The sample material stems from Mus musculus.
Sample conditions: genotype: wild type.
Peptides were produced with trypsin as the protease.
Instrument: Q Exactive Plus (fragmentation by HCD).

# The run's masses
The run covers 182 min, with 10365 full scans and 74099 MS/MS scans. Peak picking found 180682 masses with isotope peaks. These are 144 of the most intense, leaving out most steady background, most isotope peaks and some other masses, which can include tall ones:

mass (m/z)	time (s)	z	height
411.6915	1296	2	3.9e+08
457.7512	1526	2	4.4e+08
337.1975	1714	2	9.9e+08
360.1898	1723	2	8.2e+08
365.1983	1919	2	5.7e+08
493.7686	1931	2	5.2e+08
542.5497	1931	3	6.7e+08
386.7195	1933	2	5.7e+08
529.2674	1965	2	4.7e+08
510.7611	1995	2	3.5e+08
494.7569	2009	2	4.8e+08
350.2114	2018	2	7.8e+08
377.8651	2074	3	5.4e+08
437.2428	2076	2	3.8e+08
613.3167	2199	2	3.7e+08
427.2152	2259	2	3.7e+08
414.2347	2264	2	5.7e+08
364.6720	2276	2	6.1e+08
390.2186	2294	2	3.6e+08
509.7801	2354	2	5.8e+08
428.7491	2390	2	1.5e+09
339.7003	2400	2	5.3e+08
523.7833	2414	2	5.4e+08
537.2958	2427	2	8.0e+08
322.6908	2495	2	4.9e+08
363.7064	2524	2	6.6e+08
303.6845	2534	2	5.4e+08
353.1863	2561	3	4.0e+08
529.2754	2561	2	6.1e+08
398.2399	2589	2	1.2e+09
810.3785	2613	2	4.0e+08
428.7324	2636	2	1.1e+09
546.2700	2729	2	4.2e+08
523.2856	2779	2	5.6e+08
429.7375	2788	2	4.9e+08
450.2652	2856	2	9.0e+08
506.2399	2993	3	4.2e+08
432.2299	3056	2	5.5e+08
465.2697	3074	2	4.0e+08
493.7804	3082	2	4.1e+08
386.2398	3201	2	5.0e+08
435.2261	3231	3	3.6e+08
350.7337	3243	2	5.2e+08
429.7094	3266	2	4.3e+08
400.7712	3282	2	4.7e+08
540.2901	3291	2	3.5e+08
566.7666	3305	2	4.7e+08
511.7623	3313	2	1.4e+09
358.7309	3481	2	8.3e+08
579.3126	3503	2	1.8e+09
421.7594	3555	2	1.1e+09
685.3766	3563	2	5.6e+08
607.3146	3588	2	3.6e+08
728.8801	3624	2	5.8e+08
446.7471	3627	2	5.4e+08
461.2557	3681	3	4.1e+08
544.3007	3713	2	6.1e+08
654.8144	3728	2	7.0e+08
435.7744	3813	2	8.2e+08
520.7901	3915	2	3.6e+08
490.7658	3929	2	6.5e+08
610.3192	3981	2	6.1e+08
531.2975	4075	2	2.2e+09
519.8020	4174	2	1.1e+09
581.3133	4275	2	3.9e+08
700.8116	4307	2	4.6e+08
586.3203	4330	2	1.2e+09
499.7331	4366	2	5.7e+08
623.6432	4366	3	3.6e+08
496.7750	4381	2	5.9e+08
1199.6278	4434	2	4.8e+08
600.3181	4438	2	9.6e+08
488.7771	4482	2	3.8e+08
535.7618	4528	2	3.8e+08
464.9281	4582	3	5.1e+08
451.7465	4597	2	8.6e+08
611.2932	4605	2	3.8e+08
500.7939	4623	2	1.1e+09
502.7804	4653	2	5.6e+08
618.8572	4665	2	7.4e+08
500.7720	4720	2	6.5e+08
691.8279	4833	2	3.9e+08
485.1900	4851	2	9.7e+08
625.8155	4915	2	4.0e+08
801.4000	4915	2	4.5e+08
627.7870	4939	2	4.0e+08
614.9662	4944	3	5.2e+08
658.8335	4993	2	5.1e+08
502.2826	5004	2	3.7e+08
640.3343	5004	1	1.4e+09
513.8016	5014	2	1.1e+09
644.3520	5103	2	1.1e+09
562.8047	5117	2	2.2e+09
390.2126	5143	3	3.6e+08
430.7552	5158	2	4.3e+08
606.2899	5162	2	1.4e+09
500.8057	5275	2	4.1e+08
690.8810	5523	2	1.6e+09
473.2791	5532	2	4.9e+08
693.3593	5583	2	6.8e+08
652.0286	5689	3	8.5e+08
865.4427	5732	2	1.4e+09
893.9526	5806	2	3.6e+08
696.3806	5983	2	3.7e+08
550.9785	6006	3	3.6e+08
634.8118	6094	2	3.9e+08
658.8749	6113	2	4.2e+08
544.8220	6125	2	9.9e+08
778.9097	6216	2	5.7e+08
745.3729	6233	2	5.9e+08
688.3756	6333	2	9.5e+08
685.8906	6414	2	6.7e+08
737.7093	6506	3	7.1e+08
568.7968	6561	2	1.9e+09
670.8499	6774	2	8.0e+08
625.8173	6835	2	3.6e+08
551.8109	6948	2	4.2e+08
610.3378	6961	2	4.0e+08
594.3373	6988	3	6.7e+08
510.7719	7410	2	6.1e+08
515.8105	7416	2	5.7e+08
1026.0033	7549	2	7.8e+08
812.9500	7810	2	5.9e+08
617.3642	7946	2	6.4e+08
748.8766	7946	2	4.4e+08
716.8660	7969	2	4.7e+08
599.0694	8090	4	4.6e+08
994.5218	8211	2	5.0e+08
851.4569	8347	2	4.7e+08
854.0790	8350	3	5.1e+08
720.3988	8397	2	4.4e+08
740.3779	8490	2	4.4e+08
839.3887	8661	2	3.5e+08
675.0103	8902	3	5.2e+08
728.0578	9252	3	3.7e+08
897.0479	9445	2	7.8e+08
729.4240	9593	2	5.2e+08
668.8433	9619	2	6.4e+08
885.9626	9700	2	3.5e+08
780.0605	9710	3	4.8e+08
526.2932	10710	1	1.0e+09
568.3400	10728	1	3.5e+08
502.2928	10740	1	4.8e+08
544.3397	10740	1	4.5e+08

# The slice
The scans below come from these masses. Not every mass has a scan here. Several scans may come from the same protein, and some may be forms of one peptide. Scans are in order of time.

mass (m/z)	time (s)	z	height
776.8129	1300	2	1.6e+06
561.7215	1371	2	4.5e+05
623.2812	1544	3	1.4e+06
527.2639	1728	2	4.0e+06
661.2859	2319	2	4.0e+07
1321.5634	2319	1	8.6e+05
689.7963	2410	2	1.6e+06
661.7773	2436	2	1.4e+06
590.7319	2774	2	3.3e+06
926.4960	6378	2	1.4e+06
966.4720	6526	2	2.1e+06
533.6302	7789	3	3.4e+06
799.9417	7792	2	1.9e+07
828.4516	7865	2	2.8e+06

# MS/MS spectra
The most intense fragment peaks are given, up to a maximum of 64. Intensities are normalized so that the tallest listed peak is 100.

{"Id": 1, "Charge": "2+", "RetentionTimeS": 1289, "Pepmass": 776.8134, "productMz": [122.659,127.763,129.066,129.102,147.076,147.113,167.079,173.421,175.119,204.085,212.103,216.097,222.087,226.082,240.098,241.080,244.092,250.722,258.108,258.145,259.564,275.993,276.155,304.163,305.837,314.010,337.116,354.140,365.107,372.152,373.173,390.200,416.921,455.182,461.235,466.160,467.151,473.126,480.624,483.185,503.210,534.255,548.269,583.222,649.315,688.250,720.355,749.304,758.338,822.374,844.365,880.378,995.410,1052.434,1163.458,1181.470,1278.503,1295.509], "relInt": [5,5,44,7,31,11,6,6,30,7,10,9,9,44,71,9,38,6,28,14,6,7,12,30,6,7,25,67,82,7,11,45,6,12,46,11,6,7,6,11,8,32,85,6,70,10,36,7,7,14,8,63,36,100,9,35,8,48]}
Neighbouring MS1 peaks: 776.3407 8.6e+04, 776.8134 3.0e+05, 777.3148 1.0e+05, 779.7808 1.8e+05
Annotated peaks: y1-H2O+ 129.10; y1+ 147.11; internal-NE-CO 216.10; internal-NE-H2O 226.08; b2-H2O+ 240.10; b2-NH3+ 241.08; internal-NE 244.09; b2+ 258.11; y2-H2O+ 258.15; y2+ 276.16; b3-H2O+ 354.14; b3+ 372.15; y3-NH3+ 373.17; y3+ 390.20; y4+ 461.24; b4-H2O+ 483.19; y5+ 548.27; y6+ 649.32; y7+ 720.36; y8+ 880.38; y9+ 995.41; y10+ 1052.43; y11-H2O+ 1163.46; y11+ 1181.47; y12-NH3+ 1278.50; y12+ 1295.51
Peptide call: EQNEGDC[Carbamidomethyl]ATSANEK
Assignment confidence: 0.99
Lower-ranked matches: -
Source protein: Large ribosomal subunit protein uL10m (Mrpl10, Q3TBW2)

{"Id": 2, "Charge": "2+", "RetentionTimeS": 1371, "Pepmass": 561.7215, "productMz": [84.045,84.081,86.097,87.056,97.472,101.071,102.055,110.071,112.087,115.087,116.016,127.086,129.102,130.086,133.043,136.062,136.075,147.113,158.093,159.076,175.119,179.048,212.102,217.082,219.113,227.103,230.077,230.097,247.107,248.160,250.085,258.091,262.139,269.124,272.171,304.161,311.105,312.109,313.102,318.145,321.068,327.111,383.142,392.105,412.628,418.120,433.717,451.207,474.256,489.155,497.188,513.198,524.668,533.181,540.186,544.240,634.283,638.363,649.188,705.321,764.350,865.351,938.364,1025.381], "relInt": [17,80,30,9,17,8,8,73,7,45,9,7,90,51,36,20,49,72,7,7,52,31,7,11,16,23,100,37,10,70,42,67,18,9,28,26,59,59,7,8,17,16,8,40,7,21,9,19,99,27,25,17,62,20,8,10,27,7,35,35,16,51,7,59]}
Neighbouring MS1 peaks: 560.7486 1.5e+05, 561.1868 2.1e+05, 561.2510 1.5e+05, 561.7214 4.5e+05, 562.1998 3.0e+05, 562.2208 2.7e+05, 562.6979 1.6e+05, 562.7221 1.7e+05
Annotated peaks: immonium E-H2O 84.05; immonium K-NH3 84.08; immonium E 102.06; y1-H2O+ 129.10; y1-NH3+ 130.09; immonium C(cam) 133.04; y1+ 147.11; a2+ 230.10; y2+ 248.16; b2+ 258.09; internal-C[Carbamidomethyl]C[Carbamidomethyl]A 392.11; b3+ 418.12; y4+ 474.26; b4+ 489.16; y8++ 513.20; y5+ 634.28; b5+ 649.19; y6+ 705.32; y7+ 865.35; y8+ 1025.38
Peptide call: PC[Carbamidomethyl]C[Carbamidomethyl]AC[Carbamidomethyl]PETK
Assignment confidence: 0.99
Lower-ranked matches: -
Source protein: Cytochrome c oxidase copper chaperone (Cox17, P56394)

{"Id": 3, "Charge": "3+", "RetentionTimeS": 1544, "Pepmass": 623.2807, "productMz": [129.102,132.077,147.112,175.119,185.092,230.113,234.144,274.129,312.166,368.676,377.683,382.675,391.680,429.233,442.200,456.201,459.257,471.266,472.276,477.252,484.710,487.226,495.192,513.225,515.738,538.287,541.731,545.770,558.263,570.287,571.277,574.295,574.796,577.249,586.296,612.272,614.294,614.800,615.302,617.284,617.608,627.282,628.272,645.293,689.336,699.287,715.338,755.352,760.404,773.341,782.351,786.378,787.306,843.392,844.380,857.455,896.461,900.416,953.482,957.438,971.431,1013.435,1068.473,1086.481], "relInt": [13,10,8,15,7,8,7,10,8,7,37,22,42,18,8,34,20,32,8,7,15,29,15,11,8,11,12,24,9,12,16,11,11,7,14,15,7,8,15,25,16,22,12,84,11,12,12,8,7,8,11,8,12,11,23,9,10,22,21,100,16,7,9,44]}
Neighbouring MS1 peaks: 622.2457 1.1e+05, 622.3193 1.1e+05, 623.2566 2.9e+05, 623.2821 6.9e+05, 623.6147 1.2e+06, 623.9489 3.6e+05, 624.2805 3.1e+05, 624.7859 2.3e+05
Annotated peaks: y1+ 175.12; y3-NH3+ 312.17; b8-H2O++ 382.68; b8++ 391.68; y10-NH3++ 442.20; b9++ 456.20; y5+ 471.27; b10++ 484.71; b5+ 487.23; b11++ 513.23; b12++ 541.73; b6+ 558.26; b13++ 577.25; y6+ 586.30; y13++ 612.27; prec-NH3+++ 617.61; b7-H2O+ 627.28; b7-NH3+ 628.27; b7+ 645.29; b15++ 699.29; y7+ 715.34; b8+ 782.35; y8+ 786.38; y9+ 843.39; y10+ 900.42; y11+ 957.44; y12-H2O+ 1068.47; y12+ 1086.48
Peptide call: RSAGDASHEGGGAEDAAGPR
Assignment confidence: 0.99
Lower-ranked matches: -
Source protein: Formin-2 (Fmn2, Q9JL04)

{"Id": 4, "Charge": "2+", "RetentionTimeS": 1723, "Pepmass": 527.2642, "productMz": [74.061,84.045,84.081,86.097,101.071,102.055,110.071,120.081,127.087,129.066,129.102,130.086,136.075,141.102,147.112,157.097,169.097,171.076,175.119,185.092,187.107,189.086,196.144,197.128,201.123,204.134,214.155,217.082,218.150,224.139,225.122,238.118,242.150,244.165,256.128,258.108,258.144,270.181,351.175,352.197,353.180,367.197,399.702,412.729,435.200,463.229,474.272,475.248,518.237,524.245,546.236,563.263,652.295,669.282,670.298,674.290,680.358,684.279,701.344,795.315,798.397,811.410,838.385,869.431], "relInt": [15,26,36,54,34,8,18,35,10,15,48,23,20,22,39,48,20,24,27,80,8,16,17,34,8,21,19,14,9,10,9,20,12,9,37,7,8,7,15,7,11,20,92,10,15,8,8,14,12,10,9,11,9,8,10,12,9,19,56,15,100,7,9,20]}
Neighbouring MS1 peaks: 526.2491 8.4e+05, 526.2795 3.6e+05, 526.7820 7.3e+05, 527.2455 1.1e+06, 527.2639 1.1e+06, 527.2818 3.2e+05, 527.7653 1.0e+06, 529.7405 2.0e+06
Annotated peaks: immonium E-H2O 84.05; immonium K-NH3 84.08; immonium Q 101.07; immonium E 102.06; y1-H2O+ 129.10; y1-NH3+ 130.09; internal-PA-CO 141.10; y1+ 147.11; a2+ 157.10; internal-PA 169.10; b2+ 185.09; b3-H2O+ 238.12; b3+ 256.13; internal-QE 258.11; y2-H2O+ 258.14; y6++ 351.18; b4+ 353.18; y7++ 399.70; y4+ 475.25; internal-PPEAQE 652.30; y6+ 701.34; y7+ 798.40; y8+ 869.43
Peptide call: SPAPPEAQEK
Assignment confidence: 0.99
Lower-ranked matches: -
Source protein: Cytochrome c oxidase copper chaperone (Cox17, P56394)

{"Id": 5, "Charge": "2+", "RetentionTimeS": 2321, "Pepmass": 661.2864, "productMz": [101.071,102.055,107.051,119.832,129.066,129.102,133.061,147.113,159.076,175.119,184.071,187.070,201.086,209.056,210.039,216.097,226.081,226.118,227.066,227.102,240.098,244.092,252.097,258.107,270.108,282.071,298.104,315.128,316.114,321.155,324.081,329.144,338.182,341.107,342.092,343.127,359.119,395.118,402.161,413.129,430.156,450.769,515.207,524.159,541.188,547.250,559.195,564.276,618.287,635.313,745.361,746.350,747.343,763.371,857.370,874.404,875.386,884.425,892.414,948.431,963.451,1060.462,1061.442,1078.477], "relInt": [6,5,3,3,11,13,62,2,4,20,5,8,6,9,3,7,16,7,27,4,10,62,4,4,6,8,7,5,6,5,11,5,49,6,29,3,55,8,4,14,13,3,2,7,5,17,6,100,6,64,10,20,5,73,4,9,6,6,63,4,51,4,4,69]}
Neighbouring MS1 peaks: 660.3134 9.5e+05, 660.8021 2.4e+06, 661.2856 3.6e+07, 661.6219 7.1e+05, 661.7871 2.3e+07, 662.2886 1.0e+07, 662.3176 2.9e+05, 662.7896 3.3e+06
Annotated peaks: immonium Q 101.07; immonium E 102.06; internal-DA-CO 159.08; y1+ 175.12; internal-DA 187.07; internal-AE 201.09; a2+ 216.10; b2-H2O+ 226.08; b2-NH3+ 227.07; internal-PE 227.10; internal-EQ-H2O 240.10; b2+ 244.09; internal-EQ 258.11; internal-DAE-H2O 298.10; internal-QDA 315.13; internal-DAE 316.11; y2-NH3+ 321.16; internal-AEQ 329.14; y2+ 338.18; b3-H2O+ 341.11; b3-NH3+ 342.09; b3+ 359.12; a4+ 402.16; b4-NH3+ 413.13; b4+ 430.16; b5-H2O+ 541.19; y4-NH3+ 547.25; b5+ 559.20; y4+ 564.28; y5-NH3+ 618.29; y5+ 635.31; y6-H2O+ 745.36; y6-NH3+ 746.35; y6+ 763.37; y7-H2O+ 874.40; y7-NH3+ 875.39; y7+ 892.41; y8+ 963.45; y9-H2O+ 1060.46; y9-NH3+ 1061.44; y9+ 1078.48
Peptide call: DQDAEQAPEYR
Assignment confidence: 0.99
Lower-ranked matches: -
Source protein: Myelin-oligodendrocyte glycoprotein (Mog, Q61885)

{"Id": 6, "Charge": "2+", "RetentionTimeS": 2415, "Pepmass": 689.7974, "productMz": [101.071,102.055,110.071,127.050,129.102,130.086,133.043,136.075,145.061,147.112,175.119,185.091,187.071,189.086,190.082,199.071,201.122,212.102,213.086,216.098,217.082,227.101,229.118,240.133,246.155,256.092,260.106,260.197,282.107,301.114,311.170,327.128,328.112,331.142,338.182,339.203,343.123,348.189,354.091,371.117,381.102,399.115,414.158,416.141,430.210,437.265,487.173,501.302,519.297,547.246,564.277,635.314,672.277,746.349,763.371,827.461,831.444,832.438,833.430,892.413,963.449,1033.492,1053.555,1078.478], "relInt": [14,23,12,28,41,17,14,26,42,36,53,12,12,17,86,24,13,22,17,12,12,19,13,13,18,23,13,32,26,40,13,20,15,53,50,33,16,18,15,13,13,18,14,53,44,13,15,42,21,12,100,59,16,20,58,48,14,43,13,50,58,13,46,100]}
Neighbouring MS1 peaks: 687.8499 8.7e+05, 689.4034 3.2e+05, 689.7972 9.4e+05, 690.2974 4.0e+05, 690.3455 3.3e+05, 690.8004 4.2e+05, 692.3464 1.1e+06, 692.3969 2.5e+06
Compared with scan 5, the neutral mass is about 57.02 Da heavier. Shared peaks include scan 5's y1+, y2+, y4+, y5+, y6+, y7+, y8+ and y9+. Shifted by that mass: scan 5's b2+ to 301.11, b3+ to 416.14, b4+ to 487.17.
Annotated peaks: immonium Q 101.07; immonium E 102.06; immonium Y 136.08; a1+ 145.06; y1+ 175.12; internal-DA 187.07; internal-PE 227.10; b2+ 301.11; y2+ 338.18; b3-NH3+ 399.12; b3+ 416.14; b4+ 487.17; y4-NH3+ 547.25; y4+ 564.28; y5+ 635.31; y6-NH3+ 746.35; y6+ 763.37; y7+ 892.41; y8+ 963.45; y9+ 1078.48
Peptide call: [Carbamidomethyl]-DQDAEQAPEYR
Assignment confidence: 0.70
Lower-ranked matches: -
Source protein: Myelin-oligodendrocyte glycoprotein (Mog, Q61885), if the peptide is right

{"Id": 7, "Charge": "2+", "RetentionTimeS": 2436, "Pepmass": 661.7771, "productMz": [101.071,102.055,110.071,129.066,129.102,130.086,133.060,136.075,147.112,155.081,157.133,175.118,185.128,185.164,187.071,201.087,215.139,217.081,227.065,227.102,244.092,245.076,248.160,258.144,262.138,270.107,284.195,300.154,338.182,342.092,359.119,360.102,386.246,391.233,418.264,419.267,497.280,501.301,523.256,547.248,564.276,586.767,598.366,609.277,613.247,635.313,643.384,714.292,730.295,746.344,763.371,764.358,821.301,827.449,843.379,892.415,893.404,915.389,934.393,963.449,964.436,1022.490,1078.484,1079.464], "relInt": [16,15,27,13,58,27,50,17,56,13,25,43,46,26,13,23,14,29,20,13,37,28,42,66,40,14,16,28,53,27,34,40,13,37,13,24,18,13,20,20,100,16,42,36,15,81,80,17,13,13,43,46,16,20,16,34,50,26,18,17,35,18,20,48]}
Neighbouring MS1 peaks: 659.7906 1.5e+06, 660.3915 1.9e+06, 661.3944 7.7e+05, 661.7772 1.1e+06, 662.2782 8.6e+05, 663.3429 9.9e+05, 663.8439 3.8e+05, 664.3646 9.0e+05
Relative to scan 5, this peptide measures about 0.98 Da heavier. Recurring here: that scan's b2+, b3+, y1+, y2+, y4+ and y5+. Moved by the same mass: scan 5's y6+ to 764.36, y7+ to 893.40, y8+ to 964.44, y9+ to 1079.46.
Annotated peaks: immonium Q 101.07; immonium E 102.06; immonium Y 136.08; y1+ 175.12; b2-NH3+ 227.07; b2+ 244.09; y2+ 338.18; b3-NH3+ 342.09; b3+ 359.12; y4-NH3+ 547.25; y4+ 564.28; y5+ 635.31; y6-H2O+ 746.34; y6+ 764.36; y7+ 893.40; y8+ 964.44; y9+ 1079.46
Peptide call: DQDAEQ[Deamidated]APEYR
Assignment confidence: 0.80
Lower-ranked matches: DQ[Deamidated]DAEQAPEYR (0.05)
Same sequence; the site is what is uncertain.
Source protein: Myelin-oligodendrocyte glycoprotein (Mog, Q61885)

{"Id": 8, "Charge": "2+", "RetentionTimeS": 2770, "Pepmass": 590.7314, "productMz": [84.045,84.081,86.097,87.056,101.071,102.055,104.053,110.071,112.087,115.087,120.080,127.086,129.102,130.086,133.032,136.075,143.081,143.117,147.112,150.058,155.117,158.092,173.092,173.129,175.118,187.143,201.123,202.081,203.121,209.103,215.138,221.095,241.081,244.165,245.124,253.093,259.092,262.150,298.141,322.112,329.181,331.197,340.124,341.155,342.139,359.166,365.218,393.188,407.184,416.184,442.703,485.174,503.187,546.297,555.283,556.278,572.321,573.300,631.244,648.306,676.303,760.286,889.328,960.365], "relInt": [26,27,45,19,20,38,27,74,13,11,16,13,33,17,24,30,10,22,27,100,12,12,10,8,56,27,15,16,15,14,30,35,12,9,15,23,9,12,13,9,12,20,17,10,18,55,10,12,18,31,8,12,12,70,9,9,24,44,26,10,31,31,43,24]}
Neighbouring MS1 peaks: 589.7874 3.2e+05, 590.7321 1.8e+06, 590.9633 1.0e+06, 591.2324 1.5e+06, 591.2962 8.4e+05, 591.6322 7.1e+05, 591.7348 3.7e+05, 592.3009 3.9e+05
Annotated peaks: immonium E-H2O 84.05; immonium Q 101.07; immonium E 102.06; immonium M 104.05; immonium H 110.07; immonium Y 136.08; y1+ 150.06; y2+ 221.10; b2+ 253.09; b3-H2O+ 322.11; b3+ 340.12; b4-H2O+ 485.17; b4+ 503.19; b5+ 631.24; b6+ 760.29; b7+ 889.33; b8+ 960.37
Peptide call: DHSYQEEAAM
Assignment confidence: 0.99
Lower-ranked matches: -
Source protein: Myelin-oligodendrocyte glycoprotein (Mog, Q61885)

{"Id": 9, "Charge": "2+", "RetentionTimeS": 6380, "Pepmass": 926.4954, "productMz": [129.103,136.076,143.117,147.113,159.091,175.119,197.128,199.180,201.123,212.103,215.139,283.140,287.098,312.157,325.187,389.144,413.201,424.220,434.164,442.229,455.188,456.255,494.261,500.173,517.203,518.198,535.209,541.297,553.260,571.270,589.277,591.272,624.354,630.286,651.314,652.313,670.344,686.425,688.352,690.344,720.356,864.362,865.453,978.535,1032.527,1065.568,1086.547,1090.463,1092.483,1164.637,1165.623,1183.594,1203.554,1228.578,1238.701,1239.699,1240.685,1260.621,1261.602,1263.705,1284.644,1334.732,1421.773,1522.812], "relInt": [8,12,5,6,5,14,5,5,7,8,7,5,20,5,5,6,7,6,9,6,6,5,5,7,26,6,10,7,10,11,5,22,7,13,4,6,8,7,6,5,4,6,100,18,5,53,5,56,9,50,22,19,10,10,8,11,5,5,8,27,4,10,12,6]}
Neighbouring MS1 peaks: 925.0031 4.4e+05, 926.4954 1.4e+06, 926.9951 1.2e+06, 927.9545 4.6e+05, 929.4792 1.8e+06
Annotated peaks: y1+ 175.12; internal-IT-H2O 197.13; internal-SI 201.12; internal-IT 215.14; b3-H2O+ 312.16; b4-H2O+ 413.20; y9-H2O++ 424.22; y4+ 456.26; b6-H2O+ 571.27; b6+ 589.28; y6+ 624.35; b7-H2O+ 670.34; b7+ 688.35; y9+ 865.45; y10+ 978.54; y11+ 1065.57; y12+ 1164.64; y13+ 1263.71; y14+ 1334.73; y15+ 1421.77; y16+ 1522.81
Peptide call: ESITSAVVSLPGSPAPSPR
Assignment confidence: 0.99
Lower-ranked matches: -
Source protein: Formin-2 (Fmn2, Q9JL04)

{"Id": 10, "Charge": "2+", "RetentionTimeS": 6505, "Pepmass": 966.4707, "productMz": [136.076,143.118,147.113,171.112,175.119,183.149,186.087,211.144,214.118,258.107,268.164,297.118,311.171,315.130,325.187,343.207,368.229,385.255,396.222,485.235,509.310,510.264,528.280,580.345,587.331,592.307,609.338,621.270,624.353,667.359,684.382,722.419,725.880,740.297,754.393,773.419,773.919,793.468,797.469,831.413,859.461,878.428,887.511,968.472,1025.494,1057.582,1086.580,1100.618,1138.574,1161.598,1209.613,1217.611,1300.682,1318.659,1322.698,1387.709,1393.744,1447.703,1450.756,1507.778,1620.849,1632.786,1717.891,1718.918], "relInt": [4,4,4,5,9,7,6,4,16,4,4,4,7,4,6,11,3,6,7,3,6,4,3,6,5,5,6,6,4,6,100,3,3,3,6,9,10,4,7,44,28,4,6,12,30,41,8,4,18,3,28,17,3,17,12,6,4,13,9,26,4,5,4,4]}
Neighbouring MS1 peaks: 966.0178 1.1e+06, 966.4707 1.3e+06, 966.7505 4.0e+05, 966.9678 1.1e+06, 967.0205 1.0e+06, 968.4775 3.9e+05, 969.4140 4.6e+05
Annotated peaks: immonium Y 136.08; a2+ 143.12; b2+ 171.11; y1+ 175.12; internal-AEG 258.11; internal-EGQ-H2O 297.12; internal-EGQ 315.13; y3+ 343.21; b5+ 485.24; y5+ 587.33; y6-NH3+ 667.36; y6+ 684.38; y7+ 797.47; y9+ 1057.58; y10+ 1217.61; y11+ 1318.66; y12+ 1447.70; y14+ 1632.79
Peptide call: VAEGQETC[Carbamidomethyl]PYLPPFPAR
Assignment confidence: 0.99
Lower-ranked matches: -
Source protein: Large ribosomal subunit protein mL38 (Mrpl38, Q8K2M0)
Probable co-eluting peptide: VNPLGGAIALGHPLGC[Carbamidomethyl]TGAR [z=2] - b2+ 214.12; b3+ 311.17; b7+ 609.34; b8+ 722.42; y8+ 831.41; y9+ 968.47; y10+ 1025.49; b12+ 1100.62; y11+ 1138.57; y12+ 1209.61; y13+ 1322.70; y14+ 1393.74; y15+ 1450.76; y16+ 1507.78

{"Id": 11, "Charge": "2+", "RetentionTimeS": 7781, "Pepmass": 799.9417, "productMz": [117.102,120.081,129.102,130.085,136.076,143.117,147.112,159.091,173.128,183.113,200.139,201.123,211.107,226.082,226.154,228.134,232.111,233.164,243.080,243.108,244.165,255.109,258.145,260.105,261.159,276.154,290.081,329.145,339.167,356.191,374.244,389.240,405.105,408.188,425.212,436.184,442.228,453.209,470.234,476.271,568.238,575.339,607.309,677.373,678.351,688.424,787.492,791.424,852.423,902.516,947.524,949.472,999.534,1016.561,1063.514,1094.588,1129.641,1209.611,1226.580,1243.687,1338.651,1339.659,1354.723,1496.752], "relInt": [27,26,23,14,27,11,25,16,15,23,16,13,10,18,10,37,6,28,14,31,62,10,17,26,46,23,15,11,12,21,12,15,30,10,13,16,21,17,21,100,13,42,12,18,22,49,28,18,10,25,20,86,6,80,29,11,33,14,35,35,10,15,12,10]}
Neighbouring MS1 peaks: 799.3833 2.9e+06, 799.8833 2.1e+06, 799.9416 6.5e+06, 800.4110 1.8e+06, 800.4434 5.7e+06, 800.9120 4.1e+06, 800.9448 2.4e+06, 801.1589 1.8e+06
Annotated peaks: y1-H2O+ 129.10; y1-NH3+ 130.09; y1+ 147.11; internal-SL-CO 173.13; internal-SL-H2O 183.11; a2+ 200.14; internal-SL 201.12; b2-NH3+ 211.11; b2+ 228.13; internal-NQ 243.11; y2-H2O+ 258.15; y2+ 276.15; internal-NDV 329.15; b3-NH3+ 339.17; b3+ 356.19; y3+ 389.24; internal-LNDV 442.23; b4-NH3+ 453.21; b4+ 470.23; y4+ 476.27; y5+ 575.34; y12-H2O++ 677.37; y6+ 688.42; y7+ 787.49; prec-NH3++ 791.42; y8+ 902.52; y9-NH3+ 999.53; y9+ 1016.56; y10+ 1129.64; y11+ 1243.69; y12-NH3+ 1354.72
Peptide call: LNQNLNDVLVSLEK
Assignment confidence: 0.99
Lower-ranked matches: -
Source protein: Myc box-dependent-interacting protein 1 (Bin1, O08539)

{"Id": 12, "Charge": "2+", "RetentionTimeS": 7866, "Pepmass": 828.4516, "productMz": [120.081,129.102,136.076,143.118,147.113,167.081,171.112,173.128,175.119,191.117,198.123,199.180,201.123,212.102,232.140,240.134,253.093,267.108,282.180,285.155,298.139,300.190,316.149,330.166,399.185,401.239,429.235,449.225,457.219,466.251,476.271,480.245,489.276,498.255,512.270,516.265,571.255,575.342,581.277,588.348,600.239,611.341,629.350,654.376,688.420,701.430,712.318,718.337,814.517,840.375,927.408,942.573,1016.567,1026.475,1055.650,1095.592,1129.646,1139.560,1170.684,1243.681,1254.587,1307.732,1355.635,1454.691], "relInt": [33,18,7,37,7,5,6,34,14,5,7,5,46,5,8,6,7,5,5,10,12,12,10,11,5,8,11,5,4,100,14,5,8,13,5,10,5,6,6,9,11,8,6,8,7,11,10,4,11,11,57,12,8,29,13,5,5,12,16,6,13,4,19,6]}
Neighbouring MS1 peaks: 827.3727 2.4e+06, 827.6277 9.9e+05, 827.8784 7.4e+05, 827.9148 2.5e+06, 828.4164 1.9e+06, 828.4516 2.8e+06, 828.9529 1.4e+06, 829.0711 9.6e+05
Annotated peaks: immonium F 120.08; y1+ 175.12; a2+ 191.12; y4+ 489.28; y5+ 588.35; b5+ 600.24; y11++ 654.38; y6+ 701.43; y7+ 814.52; y8+ 942.57; y9+ 1055.65; y10+ 1170.68; y11+ 1307.73
Peptide call: AFEHDLQLLVSQVR via the M+1 peak
Assignment confidence: 0.90
Lower-ranked matches: -

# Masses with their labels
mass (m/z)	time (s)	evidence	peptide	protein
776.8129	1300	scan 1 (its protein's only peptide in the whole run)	EQNEGDC[Carbamidomethyl]ATSANEK	Mrpl10 (rests on one peptide)
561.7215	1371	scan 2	PC[Carbamidomethyl]C[Carbamidomethyl]AC[Carbamidomethyl]PETK	Cox17
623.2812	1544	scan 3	RSAGDASHEGGGAEDAAGPR	Fmn2
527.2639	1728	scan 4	SPAPPEAQEK	Cox17
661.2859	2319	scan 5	DQDAEQAPEYR	Mog
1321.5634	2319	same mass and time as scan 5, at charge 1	DQDAEQAPEYR	Mog
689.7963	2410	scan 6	[Carbamidomethyl]-DQDAEQAPEYR (uncertain)	Mog, if the peptide is right
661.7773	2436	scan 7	DQDAEQ[Deamidated]APEYR (site uncertain)	Mog
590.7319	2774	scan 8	DHSYQEEAAM	Mog
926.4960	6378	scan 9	ESITSAVVSLPGSPAPSPR	Fmn2
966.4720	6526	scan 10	VAEGQETC[Carbamidomethyl]PYLPPFPAR	Mrpl38
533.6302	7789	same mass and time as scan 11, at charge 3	LNQNLNDVLVSLEK	Bin1
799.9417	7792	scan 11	LNQNLNDVLVSLEK	Bin1
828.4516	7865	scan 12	AFEHDLQLLVSQVR via the M+1 peak	-

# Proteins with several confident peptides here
- Scans 2 and 4: 2 peptides of Cytochrome c oxidase copper chaperone (Cox17, P56394). These scans cover residues 8-17 and 22-30 of its 63 residues.
- Scans 3 and 9: 2 peptides of Formin-2 (Fmn2, Q9JL04). These scans cover residues 10-29 and 365-383 of its 1578 residues.
- Scans 5, 7 and 8: 2 peptides of Myelin-oligodendrocyte glycoprotein (Mog, Q61885). These scans cover residues 84-94 and 130-139 of its 246 residues. Scan 6 may belong here too.